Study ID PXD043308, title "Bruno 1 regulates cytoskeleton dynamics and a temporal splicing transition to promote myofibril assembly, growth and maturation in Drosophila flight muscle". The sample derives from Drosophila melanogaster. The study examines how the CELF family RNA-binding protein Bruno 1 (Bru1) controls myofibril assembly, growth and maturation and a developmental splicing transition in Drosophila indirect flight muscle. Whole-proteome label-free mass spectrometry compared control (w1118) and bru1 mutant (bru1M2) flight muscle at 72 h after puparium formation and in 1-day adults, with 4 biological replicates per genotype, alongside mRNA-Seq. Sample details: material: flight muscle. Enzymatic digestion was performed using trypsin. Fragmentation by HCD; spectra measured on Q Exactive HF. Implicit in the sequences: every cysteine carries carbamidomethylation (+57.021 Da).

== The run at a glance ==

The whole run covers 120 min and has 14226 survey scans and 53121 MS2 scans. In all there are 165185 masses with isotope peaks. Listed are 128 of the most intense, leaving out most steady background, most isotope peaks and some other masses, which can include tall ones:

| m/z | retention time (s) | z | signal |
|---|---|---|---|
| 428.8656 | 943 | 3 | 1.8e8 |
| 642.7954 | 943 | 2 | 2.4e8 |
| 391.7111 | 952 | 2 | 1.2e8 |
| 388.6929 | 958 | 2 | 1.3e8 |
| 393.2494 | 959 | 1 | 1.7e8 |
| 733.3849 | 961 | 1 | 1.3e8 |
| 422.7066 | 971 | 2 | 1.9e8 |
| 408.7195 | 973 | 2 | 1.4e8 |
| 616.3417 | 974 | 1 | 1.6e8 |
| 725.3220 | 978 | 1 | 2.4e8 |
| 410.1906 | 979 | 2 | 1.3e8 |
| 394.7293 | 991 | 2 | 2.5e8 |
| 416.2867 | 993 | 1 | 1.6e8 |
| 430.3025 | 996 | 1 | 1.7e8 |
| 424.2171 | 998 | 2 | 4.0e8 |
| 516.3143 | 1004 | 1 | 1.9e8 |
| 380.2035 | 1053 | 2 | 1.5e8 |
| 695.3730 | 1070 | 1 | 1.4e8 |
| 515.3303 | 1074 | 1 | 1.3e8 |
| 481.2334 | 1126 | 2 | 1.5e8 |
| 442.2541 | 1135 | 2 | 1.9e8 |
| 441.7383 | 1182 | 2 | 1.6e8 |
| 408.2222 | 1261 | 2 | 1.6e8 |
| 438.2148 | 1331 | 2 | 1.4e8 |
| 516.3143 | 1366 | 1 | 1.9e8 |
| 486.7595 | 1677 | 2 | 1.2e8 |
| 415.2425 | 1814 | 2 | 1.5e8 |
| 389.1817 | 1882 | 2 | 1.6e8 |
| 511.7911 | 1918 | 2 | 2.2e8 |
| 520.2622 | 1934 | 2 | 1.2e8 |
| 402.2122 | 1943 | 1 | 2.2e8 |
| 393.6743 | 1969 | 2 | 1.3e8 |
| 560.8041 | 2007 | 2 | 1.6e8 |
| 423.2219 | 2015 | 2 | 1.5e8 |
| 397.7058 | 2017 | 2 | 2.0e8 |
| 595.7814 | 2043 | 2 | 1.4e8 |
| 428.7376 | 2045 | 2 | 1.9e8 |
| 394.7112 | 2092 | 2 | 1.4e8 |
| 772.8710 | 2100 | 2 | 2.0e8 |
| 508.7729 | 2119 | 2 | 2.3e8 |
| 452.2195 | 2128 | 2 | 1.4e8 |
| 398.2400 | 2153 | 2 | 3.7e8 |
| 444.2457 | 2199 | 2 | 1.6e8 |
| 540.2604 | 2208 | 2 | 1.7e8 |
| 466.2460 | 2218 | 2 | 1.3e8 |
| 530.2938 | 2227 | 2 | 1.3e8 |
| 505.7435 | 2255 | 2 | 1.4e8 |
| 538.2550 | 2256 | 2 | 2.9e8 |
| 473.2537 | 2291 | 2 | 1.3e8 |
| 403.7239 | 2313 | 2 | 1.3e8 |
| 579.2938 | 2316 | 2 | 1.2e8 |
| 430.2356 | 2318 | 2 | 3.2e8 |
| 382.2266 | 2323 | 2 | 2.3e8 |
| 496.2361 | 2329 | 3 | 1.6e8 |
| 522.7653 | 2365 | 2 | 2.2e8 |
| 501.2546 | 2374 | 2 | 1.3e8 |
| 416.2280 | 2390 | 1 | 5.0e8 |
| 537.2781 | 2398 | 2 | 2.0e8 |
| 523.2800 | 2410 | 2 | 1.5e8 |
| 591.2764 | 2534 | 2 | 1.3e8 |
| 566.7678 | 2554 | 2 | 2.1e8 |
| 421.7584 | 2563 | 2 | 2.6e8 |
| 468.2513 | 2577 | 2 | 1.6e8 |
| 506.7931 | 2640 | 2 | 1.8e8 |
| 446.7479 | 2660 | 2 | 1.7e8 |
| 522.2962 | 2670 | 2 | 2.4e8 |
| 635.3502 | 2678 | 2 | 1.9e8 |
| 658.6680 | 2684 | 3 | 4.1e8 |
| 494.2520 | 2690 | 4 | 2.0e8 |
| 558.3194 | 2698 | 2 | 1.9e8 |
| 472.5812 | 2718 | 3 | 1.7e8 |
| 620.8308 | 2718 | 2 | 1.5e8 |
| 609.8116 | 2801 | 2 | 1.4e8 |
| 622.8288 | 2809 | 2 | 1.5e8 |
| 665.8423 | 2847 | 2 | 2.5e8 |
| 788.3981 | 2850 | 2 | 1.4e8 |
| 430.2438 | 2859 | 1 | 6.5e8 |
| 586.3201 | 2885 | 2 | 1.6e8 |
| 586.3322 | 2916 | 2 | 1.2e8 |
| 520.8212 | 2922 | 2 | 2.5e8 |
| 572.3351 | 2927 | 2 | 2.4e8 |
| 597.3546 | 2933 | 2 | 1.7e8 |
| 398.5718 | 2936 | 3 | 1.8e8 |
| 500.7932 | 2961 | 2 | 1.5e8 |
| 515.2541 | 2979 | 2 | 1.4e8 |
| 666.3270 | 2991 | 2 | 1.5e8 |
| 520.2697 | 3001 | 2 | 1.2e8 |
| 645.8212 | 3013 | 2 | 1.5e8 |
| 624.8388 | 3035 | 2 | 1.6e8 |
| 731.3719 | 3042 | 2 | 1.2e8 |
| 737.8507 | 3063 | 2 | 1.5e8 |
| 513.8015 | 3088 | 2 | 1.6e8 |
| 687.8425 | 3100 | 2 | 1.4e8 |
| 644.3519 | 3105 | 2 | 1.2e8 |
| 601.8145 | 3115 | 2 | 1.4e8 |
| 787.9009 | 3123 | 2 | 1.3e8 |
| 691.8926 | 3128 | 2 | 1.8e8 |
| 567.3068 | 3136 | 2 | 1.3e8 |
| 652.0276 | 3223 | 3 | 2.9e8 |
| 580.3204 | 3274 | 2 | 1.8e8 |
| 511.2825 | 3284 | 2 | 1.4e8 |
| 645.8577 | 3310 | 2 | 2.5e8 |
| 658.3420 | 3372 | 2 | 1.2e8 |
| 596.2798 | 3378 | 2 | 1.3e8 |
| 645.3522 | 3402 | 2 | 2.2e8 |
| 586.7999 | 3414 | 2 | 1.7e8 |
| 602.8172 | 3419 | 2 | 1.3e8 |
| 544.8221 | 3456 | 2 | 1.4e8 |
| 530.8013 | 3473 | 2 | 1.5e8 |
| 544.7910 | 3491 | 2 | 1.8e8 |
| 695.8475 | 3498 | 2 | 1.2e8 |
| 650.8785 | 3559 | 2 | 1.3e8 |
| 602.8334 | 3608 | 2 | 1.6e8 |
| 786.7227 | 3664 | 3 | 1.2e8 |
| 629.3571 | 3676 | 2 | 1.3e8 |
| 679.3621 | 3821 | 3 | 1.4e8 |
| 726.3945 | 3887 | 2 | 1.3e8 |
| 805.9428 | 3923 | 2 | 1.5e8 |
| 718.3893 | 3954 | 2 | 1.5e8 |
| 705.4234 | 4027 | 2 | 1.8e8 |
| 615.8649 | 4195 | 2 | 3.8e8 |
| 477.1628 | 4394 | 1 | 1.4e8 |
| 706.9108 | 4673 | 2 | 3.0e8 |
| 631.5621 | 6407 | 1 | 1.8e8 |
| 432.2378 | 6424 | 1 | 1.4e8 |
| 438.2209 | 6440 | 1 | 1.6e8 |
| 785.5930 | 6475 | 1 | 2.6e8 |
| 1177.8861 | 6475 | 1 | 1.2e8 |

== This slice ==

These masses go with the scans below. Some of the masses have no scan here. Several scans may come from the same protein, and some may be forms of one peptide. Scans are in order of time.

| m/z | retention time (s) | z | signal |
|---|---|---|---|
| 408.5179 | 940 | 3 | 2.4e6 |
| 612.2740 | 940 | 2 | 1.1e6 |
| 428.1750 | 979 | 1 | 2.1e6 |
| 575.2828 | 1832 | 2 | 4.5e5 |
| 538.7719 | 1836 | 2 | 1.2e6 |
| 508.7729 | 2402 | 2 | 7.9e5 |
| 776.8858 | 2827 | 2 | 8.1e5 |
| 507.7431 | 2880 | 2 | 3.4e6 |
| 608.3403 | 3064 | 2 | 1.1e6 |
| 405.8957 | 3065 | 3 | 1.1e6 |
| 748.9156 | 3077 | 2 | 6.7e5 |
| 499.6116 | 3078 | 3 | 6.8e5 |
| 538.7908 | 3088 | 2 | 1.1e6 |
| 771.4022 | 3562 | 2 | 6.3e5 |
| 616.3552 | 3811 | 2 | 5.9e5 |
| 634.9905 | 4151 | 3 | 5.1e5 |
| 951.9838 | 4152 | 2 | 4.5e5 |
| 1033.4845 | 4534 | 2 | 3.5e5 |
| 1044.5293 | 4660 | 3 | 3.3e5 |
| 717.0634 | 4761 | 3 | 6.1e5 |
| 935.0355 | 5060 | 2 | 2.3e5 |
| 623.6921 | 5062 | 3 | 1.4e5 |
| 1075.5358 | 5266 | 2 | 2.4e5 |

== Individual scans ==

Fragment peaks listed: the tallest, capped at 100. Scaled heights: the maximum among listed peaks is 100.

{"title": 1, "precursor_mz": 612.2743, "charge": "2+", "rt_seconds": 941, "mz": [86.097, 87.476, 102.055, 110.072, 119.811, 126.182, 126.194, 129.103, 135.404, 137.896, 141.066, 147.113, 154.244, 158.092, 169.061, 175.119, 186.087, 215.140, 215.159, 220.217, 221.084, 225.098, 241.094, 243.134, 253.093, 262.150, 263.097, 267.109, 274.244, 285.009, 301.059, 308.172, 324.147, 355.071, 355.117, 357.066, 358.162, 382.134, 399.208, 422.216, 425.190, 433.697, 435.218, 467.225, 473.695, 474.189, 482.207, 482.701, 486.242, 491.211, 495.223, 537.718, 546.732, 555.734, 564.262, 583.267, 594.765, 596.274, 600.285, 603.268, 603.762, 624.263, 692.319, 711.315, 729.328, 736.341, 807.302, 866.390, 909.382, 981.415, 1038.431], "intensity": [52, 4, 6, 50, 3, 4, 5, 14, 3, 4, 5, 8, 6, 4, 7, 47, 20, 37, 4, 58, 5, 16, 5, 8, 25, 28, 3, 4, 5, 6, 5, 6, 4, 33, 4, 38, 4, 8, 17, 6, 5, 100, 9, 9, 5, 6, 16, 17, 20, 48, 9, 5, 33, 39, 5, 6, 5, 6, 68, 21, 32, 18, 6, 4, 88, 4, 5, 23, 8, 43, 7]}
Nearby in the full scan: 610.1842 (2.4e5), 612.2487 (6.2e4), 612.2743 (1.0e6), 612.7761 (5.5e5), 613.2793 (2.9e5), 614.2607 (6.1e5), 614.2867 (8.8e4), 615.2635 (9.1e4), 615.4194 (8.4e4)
Sequences that fit:
1. IEDHENSHSR (99%)
Source protein: UDP-glucose:glycoprotein glucosyltransferase (Uggt, Q09332)
Annotation: y(7)(2+) at 433.697 | y(6) at 729.328 | y(5) at 600.285 | Imm-L/I at 86.097 | Imm-H at 110.072 | y(8)(2+) at 491.211 | y(1) at 175.119 | y(8) at 981.415 | y(9)(2+) at 555.734 | a(2) at 215.140 | y(9)-H2O(2+) at 546.732 | precursor-NH3(2+) at 603.762 | y(2) at 262.150 | internal DH at 253.093 | y(7) at 866.390 | precursor-H2O(2+) at 603.268 | y(4) at 486.242 | b(5) at 624.263 | y(3) at 399.208 | y(8)-NH3(2+) at 482.701 | y(8)-H2O(2+) at 482.207 | internal SH at 225.098 | b(4) at 495.223 | a(4) at 467.225 | internal EDH at 382.134 | b(2) at 243.134 | Imm-E at 102.055 | internal HE at 267.109 | y(6)-H2O at 711.315 | b(3) at 358.162 | y(1)-NH3 at 158.092

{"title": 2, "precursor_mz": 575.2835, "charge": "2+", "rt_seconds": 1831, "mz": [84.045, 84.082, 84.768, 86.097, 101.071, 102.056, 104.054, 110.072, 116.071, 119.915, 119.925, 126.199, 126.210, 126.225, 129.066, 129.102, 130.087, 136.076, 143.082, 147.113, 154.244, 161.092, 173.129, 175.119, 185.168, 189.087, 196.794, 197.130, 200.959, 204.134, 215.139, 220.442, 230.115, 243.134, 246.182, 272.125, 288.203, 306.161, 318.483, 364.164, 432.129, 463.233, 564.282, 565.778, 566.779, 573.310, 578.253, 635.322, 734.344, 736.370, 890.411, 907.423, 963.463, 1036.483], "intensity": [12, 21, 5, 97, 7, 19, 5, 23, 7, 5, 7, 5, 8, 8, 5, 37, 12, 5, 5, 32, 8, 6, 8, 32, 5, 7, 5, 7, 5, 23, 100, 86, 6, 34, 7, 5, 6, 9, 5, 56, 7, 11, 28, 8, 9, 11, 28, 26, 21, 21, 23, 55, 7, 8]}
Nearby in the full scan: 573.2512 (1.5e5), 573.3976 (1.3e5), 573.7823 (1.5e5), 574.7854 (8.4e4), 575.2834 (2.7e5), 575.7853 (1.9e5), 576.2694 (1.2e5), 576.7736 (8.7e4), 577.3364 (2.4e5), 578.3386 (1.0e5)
Sequences that fit:
1. LEGNTATVCGK (99%)
Source protein: E3 ubiquitin-protein ligase UBR1 (Ubr1, Q9VX91)
Annotation: a(2) at 215.139 | Imm-L/I at 86.097 | y(3) at 364.164 | y(9) at 907.423 | y(1)-H2O at 129.102 | b(2) at 243.134 | y(1) at 147.113 | y(5) at 564.282 | y(6) at 635.322 | y(2) at 204.134 | y(9)-NH3 at 890.411 | Imm-K-NH3 at 84.082 | y(7) at 736.370 | Imm-E at 102.056 | Imm-E-H2O at 84.045 | y(1)-NH3 at 130.087 | y(4) at 463.233 | y(10) at 1036.483

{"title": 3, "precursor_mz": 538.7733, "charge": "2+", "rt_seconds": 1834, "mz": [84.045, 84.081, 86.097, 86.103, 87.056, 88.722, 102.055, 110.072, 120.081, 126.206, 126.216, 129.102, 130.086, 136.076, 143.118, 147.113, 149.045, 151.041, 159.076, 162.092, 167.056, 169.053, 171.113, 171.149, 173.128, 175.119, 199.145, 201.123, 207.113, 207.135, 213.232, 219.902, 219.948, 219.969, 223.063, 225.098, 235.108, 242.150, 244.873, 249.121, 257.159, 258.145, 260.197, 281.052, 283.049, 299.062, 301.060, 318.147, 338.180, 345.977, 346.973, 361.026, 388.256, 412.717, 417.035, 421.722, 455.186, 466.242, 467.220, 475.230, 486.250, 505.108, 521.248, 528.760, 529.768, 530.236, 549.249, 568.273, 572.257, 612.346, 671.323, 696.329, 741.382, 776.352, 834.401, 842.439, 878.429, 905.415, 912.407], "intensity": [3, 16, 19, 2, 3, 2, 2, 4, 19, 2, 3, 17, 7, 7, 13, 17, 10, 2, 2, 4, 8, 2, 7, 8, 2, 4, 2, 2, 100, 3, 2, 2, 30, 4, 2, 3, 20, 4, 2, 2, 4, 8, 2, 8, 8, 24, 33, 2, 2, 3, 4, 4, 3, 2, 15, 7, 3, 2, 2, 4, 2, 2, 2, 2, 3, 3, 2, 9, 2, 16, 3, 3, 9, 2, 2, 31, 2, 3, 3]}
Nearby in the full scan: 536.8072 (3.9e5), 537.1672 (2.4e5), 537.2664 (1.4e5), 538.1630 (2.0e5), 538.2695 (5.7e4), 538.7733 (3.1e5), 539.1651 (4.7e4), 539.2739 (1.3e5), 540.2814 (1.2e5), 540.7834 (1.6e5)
Sequences that fit:
1. SFTESHLQK (99%)
Source protein: E3 ubiquitin-protein ligase UBR1 (Ubr1, Q9VX91)
Annotation: a(2) at 207.113 | y(7) at 842.439 | b(2) at 235.108 | Imm-F at 120.081 | Imm-L/I at 86.097 | y(1)-H2O at 129.102 | y(1) at 147.113 | Imm-K-NH3 at 84.081 | y(5) at 612.346 | y(6) at 741.382 | y(2)-NH3 at 258.145 | y(1)-NH3 at 130.086 | y(7)(2+) at 421.722 | internal LQ at 242.150 | y(2)-H2O at 257.159 | Imm-H at 110.072 | internal TESH at 455.186 | y(3) at 388.256 | internal SH at 225.098 | Imm-E-H2O at 84.045 | precursor-H2O(2+) at 529.768 | Imm-E at 102.055 | y(7)-H2O(2+) at 412.717 | y(8)-H2O(2+) at 486.250 | b(3)-H2O at 318.147 | internal SHL at 338.180 | internal SHLQ at 466.242 | internal FT at 249.121

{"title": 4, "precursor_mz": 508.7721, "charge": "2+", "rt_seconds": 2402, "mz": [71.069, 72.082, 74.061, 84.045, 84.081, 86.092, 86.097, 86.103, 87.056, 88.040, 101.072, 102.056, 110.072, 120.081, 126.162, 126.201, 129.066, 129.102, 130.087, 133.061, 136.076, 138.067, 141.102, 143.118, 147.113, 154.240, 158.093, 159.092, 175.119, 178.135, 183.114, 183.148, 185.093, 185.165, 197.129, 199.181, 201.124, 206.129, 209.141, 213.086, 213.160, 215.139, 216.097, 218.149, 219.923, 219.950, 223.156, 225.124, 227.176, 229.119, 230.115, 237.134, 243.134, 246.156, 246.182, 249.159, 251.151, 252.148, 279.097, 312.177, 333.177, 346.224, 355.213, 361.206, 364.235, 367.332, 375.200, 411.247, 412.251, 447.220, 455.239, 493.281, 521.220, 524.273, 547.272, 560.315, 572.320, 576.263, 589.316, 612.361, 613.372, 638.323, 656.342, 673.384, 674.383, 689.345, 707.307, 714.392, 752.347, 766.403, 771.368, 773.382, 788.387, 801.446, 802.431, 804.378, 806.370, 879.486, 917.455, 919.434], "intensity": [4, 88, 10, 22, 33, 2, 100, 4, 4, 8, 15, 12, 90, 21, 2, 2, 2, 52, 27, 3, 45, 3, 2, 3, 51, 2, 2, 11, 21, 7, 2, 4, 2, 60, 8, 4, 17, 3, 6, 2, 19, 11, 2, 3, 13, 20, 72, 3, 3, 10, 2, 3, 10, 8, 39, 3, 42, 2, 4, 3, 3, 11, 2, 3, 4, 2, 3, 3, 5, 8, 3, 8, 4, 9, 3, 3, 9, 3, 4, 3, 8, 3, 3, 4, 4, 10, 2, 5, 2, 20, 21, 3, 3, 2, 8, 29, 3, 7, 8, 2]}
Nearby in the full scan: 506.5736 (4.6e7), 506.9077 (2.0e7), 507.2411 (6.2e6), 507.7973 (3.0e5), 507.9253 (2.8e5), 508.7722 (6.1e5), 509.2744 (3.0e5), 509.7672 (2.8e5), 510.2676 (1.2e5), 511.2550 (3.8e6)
Sequences that fit:
1. HILEYDVK (99%)
Source protein: E3 ubiquitin-protein ligase UBR1 (Ubr1, Q9VX91)
Annotation: Imm-L/I at 86.097 | Imm-H at 110.072 | Imm-V at 72.082 | a(2) at 223.156 | y(1)-H2O at 129.102 | y(1) at 147.113 | Imm-Y at 136.076 | b(2) at 251.151 | y(2) at 246.182 | Imm-K-NH3 at 84.081 | y(1)-NH3 at 130.087 | Imm-E-H2O at 84.045 | b(6) at 771.368 | y(6) at 766.403 | Imm-E at 102.056 | b(3)-H2O at 346.224 | internal LE-CO at 215.139 | internal LE at 243.134 | y(4) at 524.273 | Imm-D at 88.040 | b(4) at 493.281 | y(7) at 879.486 | b(3) at 364.235 | internal YD at 279.097 | internal IL-CO at 199.181 | b(5) at 656.342 | y(3) at 361.206 | internal LE-H2O at 225.124 | internal IL at 227.176

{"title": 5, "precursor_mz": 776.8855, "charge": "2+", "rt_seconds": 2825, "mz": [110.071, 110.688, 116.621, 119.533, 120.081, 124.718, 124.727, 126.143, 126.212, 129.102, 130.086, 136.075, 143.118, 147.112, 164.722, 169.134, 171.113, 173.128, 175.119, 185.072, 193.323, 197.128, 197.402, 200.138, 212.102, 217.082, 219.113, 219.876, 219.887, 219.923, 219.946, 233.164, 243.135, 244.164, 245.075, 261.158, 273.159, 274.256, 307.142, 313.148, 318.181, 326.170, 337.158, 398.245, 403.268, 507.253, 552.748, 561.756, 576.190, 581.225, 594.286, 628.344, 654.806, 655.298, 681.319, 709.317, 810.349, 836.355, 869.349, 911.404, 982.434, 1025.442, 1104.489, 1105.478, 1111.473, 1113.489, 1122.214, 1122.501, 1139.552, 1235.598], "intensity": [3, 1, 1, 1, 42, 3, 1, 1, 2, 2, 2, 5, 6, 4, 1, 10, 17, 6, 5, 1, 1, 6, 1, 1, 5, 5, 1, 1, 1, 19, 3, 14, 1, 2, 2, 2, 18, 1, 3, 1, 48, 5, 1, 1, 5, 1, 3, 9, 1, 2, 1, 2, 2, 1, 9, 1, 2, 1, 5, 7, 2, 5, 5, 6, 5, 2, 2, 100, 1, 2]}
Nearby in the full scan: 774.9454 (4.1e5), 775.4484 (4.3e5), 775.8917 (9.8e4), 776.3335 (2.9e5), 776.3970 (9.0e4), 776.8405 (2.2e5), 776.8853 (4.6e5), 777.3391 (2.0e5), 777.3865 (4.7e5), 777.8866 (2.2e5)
Sequences that fit:
1. VAFIPNTESSSASSR (99%)
Source protein: UDP-glucose:glycoprotein glucosyltransferase (Uggt, Q09332)
Annotation: y(11) at 1122.501 | b(3) at 318.181 | Imm-F at 120.081 | b(2) at 171.113 | internal FI-CO at 233.164 | y(7) at 681.319 | y(11)(2+) at 561.756 | y(9) at 911.404 | y(11)-NH3 at 1105.478 | a(2) at 143.118 | internal PN at 212.102 | y(10) at 1025.442 | y(11)-H2O at 1104.489 | internal ES at 217.082 | y(1) at 175.119 | y(11)-H2O(2+) at 552.748 | y(8) at 810.349 | internal FI at 261.158 | y(12) at 1235.598 | y(5) at 507.253 | y(6) at 594.286 | internal AF at 219.113 | internal PNT at 313.148

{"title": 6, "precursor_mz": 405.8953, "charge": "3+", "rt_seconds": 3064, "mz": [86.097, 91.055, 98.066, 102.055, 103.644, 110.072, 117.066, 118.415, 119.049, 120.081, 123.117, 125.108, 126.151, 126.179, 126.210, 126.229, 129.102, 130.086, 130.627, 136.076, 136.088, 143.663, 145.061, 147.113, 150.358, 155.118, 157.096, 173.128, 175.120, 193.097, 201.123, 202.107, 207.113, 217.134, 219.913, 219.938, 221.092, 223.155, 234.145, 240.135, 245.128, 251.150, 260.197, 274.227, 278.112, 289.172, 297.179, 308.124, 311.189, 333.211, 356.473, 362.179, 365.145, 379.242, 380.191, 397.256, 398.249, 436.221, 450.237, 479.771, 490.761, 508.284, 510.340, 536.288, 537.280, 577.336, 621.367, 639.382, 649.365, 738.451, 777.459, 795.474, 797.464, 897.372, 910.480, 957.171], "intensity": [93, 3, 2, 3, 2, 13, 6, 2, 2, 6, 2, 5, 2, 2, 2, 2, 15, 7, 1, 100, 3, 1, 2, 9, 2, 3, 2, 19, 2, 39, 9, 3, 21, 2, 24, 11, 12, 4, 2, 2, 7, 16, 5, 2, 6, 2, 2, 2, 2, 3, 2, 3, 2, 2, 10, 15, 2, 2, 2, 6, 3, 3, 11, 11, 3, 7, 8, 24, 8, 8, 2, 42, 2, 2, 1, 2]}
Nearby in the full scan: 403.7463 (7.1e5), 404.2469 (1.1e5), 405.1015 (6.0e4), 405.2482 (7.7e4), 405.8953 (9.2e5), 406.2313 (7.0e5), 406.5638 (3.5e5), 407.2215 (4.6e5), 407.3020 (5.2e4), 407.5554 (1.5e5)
Sequences that fit:
1. LSGYGVELHLK (99%)
Source protein: UDP-glucose:glycoprotein glucosyltransferase (Uggt, Q09332)
Annotation: Imm-Y at 136.076 | Imm-L/I at 86.097 | y(7) at 795.474 | internal GY-CO at 193.097 | y(5) at 639.382 | a(2) at 173.128 | internal LH at 251.150 | y(3) at 397.256 | y(1)-H2O at 129.102 | Imm-H at 110.072 | internal GY at 221.092 | y(4) at 510.340 | internal ELH at 380.191 | b(2) at 201.123 | y(1) at 147.113 | y(6) at 738.451 | y(5)-H2O at 621.367 | y(1)-NH3 at 130.086 | y(8)(2+) at 479.771 | internal SG-CO at 117.066 | internal GYG at 278.112 | y(2) at 260.197 | internal LH-CO at 223.155 | Imm-E at 102.055 | y(9)(2+) at 508.284 | y(5)-H2O(2+) at 311.189 | internal SGYG at 365.145 | internal SG at 145.061 | b(3)-H2O at 240.135 | internal GV at 157.096 | internal SGY at 308.124 | y(7)-H2O at 777.459 | y(3)-H2O at 379.242

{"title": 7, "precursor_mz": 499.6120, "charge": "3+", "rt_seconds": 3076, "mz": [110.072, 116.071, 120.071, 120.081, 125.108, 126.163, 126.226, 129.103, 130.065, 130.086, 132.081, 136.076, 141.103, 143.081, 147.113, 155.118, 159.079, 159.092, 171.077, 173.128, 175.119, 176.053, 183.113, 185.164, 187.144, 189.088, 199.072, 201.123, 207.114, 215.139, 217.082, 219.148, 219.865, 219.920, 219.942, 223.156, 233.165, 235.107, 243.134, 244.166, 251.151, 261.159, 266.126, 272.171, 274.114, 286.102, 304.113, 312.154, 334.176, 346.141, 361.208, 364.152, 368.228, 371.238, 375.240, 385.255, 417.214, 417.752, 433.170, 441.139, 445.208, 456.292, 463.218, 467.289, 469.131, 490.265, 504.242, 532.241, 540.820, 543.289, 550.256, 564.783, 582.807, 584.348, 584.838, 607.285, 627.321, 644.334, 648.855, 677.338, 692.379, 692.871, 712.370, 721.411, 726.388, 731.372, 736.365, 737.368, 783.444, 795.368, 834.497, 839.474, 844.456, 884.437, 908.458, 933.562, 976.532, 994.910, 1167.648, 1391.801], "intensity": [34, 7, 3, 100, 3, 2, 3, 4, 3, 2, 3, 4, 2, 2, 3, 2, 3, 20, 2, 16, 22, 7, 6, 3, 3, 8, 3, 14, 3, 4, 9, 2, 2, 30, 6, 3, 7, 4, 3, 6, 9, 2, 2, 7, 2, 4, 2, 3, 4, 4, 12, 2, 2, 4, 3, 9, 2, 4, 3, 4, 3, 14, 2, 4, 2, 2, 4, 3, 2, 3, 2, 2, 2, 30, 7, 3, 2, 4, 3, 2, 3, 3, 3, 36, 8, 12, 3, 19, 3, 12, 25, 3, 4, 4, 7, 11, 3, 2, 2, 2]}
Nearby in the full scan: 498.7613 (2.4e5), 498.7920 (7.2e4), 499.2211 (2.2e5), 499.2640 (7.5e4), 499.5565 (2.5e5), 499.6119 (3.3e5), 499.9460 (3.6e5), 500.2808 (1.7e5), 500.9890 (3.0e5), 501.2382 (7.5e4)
Sequences that fit:
1. LSESFVIHQAPIR (99%)
Source protein: UDP-glucose:glycoprotein glucosyltransferase (Uggt, Q09332)
Annotation: Imm-F at 120.081 | y(6) at 721.411 | Imm-H at 110.072 | y(5) at 584.348 | y(7) at 834.497 | y(1) at 175.119 | a(2) at 173.128 | y(4) at 456.292 | b(2) at 201.123 | y(6)(2+) at 361.208 | y(8) at 933.562 | internal IH at 251.151 | internal SE at 217.082 | y(3) at 385.255 | internal SE-CO at 189.088 | b(2)-H2O at 183.113 | y(7)(2+) at 417.752 | internal SF at 235.107 | internal ESF-H2O at 346.141 | internal SFV at 334.176 | y(8)(2+) at 467.289 | internal SES-H2O at 286.102 | internal SF-CO at 207.114 | internal IH-CO at 223.156 | internal SE-H2O at 199.072 | y(11)(2+) at 648.855 | b(3)-H2O at 312.154 | y(12)(2+) at 692.379 | internal ESFV at 463.218 | internal ESF at 364.152 | internal HQ at 266.126 | y(10) at 1167.648 | y(3)-NH3 at 368.228 | internal SES at 304.113 | y(9)(2+) at 540.820

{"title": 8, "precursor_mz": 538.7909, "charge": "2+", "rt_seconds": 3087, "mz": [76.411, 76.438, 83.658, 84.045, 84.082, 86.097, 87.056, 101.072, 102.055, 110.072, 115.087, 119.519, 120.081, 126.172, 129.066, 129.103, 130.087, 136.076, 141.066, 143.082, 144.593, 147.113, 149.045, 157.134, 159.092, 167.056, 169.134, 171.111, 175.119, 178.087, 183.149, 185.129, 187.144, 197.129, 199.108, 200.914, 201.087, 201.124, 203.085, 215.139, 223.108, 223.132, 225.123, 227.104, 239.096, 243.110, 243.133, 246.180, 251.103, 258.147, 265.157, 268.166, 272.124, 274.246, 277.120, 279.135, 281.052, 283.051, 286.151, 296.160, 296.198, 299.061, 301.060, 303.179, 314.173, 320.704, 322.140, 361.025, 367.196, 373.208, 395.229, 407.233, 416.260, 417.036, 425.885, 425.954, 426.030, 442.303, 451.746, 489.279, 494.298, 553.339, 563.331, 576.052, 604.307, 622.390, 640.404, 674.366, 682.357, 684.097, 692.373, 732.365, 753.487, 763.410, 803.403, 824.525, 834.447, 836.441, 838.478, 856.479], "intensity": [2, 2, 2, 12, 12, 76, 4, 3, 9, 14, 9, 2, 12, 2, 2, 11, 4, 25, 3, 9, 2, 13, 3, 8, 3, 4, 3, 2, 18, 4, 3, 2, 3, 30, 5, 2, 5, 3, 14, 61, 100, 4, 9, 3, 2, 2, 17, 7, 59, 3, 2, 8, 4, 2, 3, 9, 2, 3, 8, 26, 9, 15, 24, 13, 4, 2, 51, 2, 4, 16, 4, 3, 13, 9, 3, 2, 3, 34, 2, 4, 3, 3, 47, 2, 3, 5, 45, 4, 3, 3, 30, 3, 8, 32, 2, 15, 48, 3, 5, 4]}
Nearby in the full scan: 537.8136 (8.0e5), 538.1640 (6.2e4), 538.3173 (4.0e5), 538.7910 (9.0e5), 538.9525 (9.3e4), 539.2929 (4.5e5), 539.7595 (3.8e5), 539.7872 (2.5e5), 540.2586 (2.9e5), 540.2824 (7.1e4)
Sequences that fit:
1. ELAAEFIQR (99%)
Source protein: UDP-glucose:glycoprotein glucosyltransferase (Uggt, Q09332)
Annotation: Imm-L/I at 86.097 | a(2) at 215.139 | y(7) at 834.447 | y(4) at 563.331 | y(6) at 763.410 | y(5) at 692.373 | b(3)-H2O at 296.160 | y(1) at 175.119 | b(2) at 243.133 | y(6)-H2O(2+) at 373.208 | y(3) at 416.260 | y(2) at 303.179 | Imm-E-H2O at 84.045 | Imm-F at 120.081 | b(2)-H2O at 225.123 | a(1) at 102.055 | y(2)-NH3 at 286.151 | y(5)-H2O at 674.366 | internal AAE at 272.124 | b(3) at 314.173 | b(4)-H2O at 367.196 | Imm-Q at 101.072
Further peaks fit a co-eluting peptide: SYALPTPVVK (2+, m/z 537.81): y(1) at 147.113 | y(2) at 246.180 | b(2) at 251.103 | b(3) at 322.140 | y(4) at 442.303 | y(6) at 640.404 | y(7) at 753.487 | y(8) at 824.525

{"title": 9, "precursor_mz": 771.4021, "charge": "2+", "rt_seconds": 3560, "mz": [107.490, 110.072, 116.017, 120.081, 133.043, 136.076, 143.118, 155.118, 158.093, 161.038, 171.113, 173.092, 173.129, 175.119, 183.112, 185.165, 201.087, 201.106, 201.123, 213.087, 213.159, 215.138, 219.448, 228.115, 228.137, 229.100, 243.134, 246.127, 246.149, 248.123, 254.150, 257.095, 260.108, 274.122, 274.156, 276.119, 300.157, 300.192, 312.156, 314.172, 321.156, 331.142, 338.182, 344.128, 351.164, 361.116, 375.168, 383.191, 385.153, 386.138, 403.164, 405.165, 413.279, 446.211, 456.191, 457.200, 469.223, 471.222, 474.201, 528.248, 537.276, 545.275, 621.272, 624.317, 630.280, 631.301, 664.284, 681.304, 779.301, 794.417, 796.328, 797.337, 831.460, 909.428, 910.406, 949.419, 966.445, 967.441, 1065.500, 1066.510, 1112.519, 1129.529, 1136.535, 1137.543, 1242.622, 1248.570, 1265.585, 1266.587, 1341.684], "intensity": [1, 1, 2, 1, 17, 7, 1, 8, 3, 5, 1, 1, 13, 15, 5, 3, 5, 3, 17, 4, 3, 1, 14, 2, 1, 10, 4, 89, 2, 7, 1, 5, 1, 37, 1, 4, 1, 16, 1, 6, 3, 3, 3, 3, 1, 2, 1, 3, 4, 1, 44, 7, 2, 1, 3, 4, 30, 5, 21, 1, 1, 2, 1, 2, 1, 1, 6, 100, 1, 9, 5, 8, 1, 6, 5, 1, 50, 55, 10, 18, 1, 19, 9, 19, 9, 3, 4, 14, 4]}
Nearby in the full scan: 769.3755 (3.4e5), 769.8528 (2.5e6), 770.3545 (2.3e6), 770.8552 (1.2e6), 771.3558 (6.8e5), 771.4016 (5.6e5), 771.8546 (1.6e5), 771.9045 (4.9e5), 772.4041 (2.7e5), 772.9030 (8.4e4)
Sequences that fit:
1. TVVLYGDLGSSQFR (99%)
Source protein: UDP-glucose:glycoprotein glucosyltransferase (Uggt, Q09332)
Annotation: y(9)+i at 967.441 | y(9) at 966.445 | y(10) at 1129.529 | b(2) at 201.123 | b(3) at 300.192 | y(1) at 175.119 | a(2) at 173.129 | y(7) at 794.417 | y(11) at 1242.622 | Imm-Y at 136.076 | y(8) at 909.428 | b(2)-H2O at 183.112 | y(12) at 1341.684 | y(1)-NH3 at 158.093 | b(4) at 413.279 | y(5) at 624.317 | y(9)-NH3 at 949.419 | y(8)-H2O(2+) at 446.211 | y(4) at 537.276 | Imm-F at 120.081 | y(10)-NH3 at 1112.519
Further peaks fit a co-eluting peptide: CLEAVGLDPDMYR (2+, m/z 769.85): b(2) at 274.122 | y(2) at 338.182 | b(3) at 403.164 | y(3) at 469.223 | b(4) at 474.201 | y(5) at 681.304 | y(6) at 796.328 | y(9) at 1065.500 | y(11) at 1265.585

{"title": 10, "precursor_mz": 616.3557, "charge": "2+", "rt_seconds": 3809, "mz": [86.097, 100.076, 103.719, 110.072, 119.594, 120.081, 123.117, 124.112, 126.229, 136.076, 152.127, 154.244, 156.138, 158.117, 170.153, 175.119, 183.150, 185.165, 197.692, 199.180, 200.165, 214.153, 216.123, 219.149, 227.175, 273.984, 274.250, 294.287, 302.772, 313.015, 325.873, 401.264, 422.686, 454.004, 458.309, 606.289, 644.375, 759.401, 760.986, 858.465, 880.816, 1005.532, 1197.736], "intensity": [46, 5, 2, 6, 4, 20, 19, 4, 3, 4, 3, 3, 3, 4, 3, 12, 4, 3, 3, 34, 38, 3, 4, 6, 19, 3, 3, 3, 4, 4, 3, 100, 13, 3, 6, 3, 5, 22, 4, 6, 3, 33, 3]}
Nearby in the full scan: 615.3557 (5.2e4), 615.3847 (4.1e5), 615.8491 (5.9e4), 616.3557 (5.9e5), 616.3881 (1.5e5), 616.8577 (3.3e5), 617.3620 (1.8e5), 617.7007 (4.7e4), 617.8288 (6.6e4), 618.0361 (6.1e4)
Sequences that fit:
1. IIFVDADAIVR (99%)
Source protein: UDP-glucose:glycoprotein glucosyltransferase (Uggt, Q09332)
Annotation: Imm-L/I at 86.097 | a(2) at 199.180 | y(9) at 1005.532 | y(7) at 759.401 | Imm-F at 120.081 | b(2) at 227.175 | y(1) at 175.119 | y(8) at 858.465 | y(4) at 458.309 | y(6) at 644.375

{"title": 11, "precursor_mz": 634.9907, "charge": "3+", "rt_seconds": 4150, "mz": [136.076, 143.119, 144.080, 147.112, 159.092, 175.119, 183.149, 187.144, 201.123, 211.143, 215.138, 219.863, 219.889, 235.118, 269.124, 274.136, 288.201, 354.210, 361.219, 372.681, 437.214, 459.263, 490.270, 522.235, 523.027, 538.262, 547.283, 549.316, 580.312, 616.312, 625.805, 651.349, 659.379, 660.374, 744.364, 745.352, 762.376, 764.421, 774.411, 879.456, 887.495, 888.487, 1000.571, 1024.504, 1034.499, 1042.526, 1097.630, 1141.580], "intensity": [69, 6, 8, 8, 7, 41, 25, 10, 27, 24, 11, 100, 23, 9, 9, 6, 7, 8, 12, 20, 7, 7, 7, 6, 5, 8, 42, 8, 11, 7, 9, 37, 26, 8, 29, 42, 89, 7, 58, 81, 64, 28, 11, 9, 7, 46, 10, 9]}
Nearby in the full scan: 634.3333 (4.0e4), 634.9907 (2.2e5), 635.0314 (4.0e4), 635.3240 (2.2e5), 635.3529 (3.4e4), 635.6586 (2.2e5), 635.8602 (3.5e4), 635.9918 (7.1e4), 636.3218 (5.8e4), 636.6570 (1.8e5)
Sequences that fit:
1. DLLTHALDYVQSGESVR (99%)
Source protein: UDP-glucose:glycoprotein glucosyltransferase (Uggt, Q09332)
Annotation: y(7) at 762.376 | b(8) at 879.456 | Imm-Y at 136.076 | b(9) at 1042.526 | y(5) at 547.283 | y(7)-NH3 at 745.352 | y(1) at 175.119 | b(6) at 651.349 | y(7)-H2O at 744.364 | a(2) at 201.123 | y(7)-H2O(2+) at 372.681 | y(3) at 361.219 | b(5) at 580.312 | internal LT at 215.138 | internal LT-CO at 187.144 | b(10) at 1141.580 | y(9) at 1024.504 | y(4) at 490.270 | b(7) at 764.421 | internal HALD at 437.214 | y(6)-H2O at 616.312
Further peaks fit a co-eluting peptide: GNPLLDAVNSLR (2+, m/z 634.85): b(3) at 269.124 | y(2) at 288.201 | y(6) at 659.379 | y(7) at 774.411 | y(8) at 887.495 | y(10) at 1097.630

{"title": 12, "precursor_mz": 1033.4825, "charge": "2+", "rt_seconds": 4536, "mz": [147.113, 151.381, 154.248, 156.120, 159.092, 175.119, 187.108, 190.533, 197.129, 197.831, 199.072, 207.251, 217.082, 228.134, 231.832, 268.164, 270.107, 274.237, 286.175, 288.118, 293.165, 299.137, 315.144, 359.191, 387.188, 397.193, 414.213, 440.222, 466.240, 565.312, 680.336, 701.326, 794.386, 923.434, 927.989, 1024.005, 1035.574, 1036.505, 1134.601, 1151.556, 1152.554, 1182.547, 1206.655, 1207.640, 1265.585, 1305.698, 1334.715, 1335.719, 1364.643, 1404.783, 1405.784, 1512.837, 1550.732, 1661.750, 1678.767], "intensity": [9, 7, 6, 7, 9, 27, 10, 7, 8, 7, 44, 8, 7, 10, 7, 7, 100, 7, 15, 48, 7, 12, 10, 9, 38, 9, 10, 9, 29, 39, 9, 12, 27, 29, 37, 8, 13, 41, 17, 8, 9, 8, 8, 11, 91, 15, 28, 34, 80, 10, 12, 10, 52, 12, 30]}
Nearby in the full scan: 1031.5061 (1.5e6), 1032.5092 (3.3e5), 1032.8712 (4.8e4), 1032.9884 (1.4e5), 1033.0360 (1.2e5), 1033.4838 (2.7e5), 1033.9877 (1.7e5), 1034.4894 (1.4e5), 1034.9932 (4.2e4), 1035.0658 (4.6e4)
Sequences that fit:
1. DTAVQWVNDIENDVQYR isolated at M+1 (99%)
Source protein: UDP-glucose:glycoprotein glucosyltransferase (Uggt, Q09332)
Annotation: b(3)-H2O at 270.107 | y(10) at 1265.585 | y(11) at 1364.643 | y(12) at 1550.732 | b(3) at 288.118 | b(2)-H2O at 199.072 | y(8) at 1036.505 | y(4) at 565.312 | b(4) at 387.188 | y(13) at 1678.767 | y(7) at 923.434 | y(3) at 466.240 | y(1) at 175.119 | y(6) at 794.386 | y(13)-NH3 at 1661.750 | b(6) at 701.326 | internal VQW at 414.213 | internal QW at 315.144 | internal VQ at 228.134 | a(4) at 359.191 | y(5) at 680.336 | Imm-W at 159.092 | b(2) at 217.082

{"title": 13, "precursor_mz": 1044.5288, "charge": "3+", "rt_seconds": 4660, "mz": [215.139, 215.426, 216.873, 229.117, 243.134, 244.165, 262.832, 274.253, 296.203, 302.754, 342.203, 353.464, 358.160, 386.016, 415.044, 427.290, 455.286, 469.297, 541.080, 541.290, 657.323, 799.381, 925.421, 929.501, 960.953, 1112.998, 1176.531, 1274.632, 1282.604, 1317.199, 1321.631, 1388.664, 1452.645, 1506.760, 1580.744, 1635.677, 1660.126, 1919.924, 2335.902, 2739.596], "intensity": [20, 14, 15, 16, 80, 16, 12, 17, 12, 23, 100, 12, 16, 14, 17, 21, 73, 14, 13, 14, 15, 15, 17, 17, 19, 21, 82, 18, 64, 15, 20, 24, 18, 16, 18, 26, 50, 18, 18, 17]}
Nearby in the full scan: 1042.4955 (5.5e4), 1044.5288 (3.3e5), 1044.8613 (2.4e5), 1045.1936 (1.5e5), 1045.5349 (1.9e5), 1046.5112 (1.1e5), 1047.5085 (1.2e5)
Sequences that fit:
1. LEVLIPEIPELHLGTADDPINSDCDSLR (90%)
Source protein: AT11443p (CG7295, Q8MZD3)
Annotation: b(3) at 342.203 | y(10) at 1176.531 | b(2) at 243.134 | b(4) at 455.286 | y(23)(2+) at 1282.604 | y(15) at 1635.677 | y(20)(2+) at 1112.998 | a(4) at 427.290 | a(2) at 215.139 | b(24)(2+) at 1321.631 | internal EV at 229.117

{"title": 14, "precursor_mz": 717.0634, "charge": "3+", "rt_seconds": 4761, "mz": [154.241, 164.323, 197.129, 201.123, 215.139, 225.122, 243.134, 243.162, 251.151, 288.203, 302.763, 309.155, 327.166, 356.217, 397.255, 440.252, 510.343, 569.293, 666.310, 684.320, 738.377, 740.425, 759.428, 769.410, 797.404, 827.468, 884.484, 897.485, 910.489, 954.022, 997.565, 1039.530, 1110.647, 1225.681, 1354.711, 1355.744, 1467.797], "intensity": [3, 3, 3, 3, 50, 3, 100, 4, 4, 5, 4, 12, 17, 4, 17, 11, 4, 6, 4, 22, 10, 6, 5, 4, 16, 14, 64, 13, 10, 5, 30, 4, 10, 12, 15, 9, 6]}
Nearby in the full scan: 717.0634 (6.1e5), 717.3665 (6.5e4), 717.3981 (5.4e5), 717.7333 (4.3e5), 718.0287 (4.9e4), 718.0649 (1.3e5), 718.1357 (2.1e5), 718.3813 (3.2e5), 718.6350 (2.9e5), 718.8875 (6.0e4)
Sequences that fit:
1. IEIPTQLEDILGSTELHLK (99%)
Source protein: UDP-glucose:glycoprotein glucosyltransferase (Uggt, Q09332)
Annotation: b(2) at 243.134 | y(8) at 884.484 | a(2) at 215.139 | y(9) at 997.565 | internal PTQLED at 684.320 | internal PTQ at 327.166 | y(3) at 397.255 | y(12) at 1354.711 | y(7) at 827.468 | y(16)(2+) at 897.485 | internal PTQ-H2O at 309.155 | y(11) at 1225.681 | internal IPTQ at 440.252 | y(10) at 1110.647 | y(13) at 1467.797 | internal PTQLE at 569.293 | y(6) at 740.425 | y(17)(2+) at 954.022 | internal LH at 251.151 | b(3) at 356.217 | b(9) at 1039.530 | y(4) at 510.343 | b(2)-H2O at 225.122

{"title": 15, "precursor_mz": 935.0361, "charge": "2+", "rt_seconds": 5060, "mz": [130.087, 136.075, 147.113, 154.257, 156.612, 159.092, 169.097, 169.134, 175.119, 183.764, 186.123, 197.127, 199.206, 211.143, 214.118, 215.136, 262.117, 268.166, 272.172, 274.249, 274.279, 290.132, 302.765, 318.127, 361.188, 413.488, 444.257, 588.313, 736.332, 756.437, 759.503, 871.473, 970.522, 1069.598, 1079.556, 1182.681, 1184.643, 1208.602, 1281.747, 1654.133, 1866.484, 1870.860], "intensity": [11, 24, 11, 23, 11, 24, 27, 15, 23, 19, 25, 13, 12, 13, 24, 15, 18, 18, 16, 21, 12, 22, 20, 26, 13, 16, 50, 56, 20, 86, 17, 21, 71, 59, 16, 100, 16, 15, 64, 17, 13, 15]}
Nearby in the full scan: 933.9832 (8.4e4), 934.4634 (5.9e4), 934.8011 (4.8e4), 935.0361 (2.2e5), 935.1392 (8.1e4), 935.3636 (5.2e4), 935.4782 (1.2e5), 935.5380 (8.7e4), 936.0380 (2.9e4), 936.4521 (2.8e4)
Sequences that fit:
1. NVFNLVLVVDALQPTAR (99%)
Source protein: UDP-glucose:glycoprotein glucosyltransferase (Uggt, Q09332)
Annotation: y(11) at 1182.681 | y(7) at 756.437 | y(9) at 970.522 | y(12) at 1281.747 | y(10) at 1069.598 | b(5) at 588.313 | y(4) at 444.257 | a(2) at 186.123 | b(2) at 214.118 | y(1) at 175.119 | y(8) at 871.473 | internal FN at 262.117 | b(3) at 361.188

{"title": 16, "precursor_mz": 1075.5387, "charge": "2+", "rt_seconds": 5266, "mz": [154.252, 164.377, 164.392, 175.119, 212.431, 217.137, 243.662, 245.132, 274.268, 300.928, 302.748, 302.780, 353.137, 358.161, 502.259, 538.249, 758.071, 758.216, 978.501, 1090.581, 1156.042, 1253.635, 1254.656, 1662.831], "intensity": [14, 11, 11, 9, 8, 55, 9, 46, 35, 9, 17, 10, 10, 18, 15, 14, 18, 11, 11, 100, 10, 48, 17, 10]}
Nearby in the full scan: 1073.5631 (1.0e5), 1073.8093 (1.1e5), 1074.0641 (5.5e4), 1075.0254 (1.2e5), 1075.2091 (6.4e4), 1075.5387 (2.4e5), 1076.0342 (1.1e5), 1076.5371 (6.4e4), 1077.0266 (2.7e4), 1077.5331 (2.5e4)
Sequences that fit:
1. MILEDFFYPAGTLIDFEK isolated at M+1 (90%)
Source protein: AT11443p (CG7295, Q8MZD3)
Annotation: y(10) at 1090.581 | a(2) at 217.137 | y(11) at 1253.635 | b(2) at 245.132 | internal LED at 358.161 | y(4) at 538.249 | y(14) at 1662.831

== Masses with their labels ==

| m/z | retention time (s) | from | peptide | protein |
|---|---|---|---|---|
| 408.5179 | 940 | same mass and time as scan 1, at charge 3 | IEDHENSHSR | Uggt |
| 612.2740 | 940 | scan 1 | IEDHENSHSR | Uggt |
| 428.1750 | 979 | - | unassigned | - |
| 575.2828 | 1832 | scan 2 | LEGNTATVCGK | Ubr1 |
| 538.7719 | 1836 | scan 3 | SFTESHLQK | Ubr1 |
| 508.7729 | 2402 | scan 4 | HILEYDVK | Ubr1 |
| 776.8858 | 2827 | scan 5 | VAFIPNTESSSASSR | Uggt |
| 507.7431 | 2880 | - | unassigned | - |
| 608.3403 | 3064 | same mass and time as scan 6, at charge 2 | LSGYGVELHLK | Uggt |
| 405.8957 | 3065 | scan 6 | LSGYGVELHLK | Uggt |
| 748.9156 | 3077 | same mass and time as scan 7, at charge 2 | LSESFVIHQAPIR | Uggt |
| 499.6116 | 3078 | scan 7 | LSESFVIHQAPIR | Uggt |
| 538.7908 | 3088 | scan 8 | ELAAEFIQR | Uggt |
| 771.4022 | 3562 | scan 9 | TVVLYGDLGSSQFR | Uggt |
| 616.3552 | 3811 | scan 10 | IIFVDADAIVR | Uggt |
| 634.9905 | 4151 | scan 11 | DLLTHALDYVQSGESVR | Uggt |
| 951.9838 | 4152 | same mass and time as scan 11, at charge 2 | DLLTHALDYVQSGESVR | Uggt |
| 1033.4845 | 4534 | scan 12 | DTAVQWVNDIENDVQYR isolated at M+1 | Uggt |
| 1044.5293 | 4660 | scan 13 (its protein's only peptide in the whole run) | LEVLIPEIPELHLGTADDPINSDCDSLR | AT11443p (Q8MZD3) (rests on one peptide) |
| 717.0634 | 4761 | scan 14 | IEIPTQLEDILGSTELHLK | Uggt |
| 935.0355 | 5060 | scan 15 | NVFNLVLVVDALQPTAR | Uggt |
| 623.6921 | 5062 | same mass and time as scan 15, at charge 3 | NVFNLVLVVDALQPTAR | Uggt |
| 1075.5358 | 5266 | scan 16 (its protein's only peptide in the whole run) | MILEDFFYPAGTLIDFEK isolated at M+1 | AT11443p (Q8MZD3) (rests on one peptide) |

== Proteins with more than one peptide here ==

- Scans 1, 5, 6, 7, 8, 9, 10, 11, 12, 14 and 15: 11 peptides of UDP-glucose:glycoprotein glucosyltransferase (Uggt, Q09332). These scans cover residues 185-198, 231-241, 444-460, 484-500, 505-517, 607-615, 768-799, 833-851, 1338-1348 and 1511-1520 of its 1548 residues.
- Scans 2, 3 and 4: 3 peptides of E3 ubiquitin-protein ligase UBR1 (Ubr1, Q9VX91). These scans cover residues 101-111, 369-376 and 934-942 of its 1824 residues.
- Scans 13 and 16: 2 peptides of AT11443p (CG7295, Q8MZD3). These scans cover residues 140-157 and 203-230 of its 305 residues.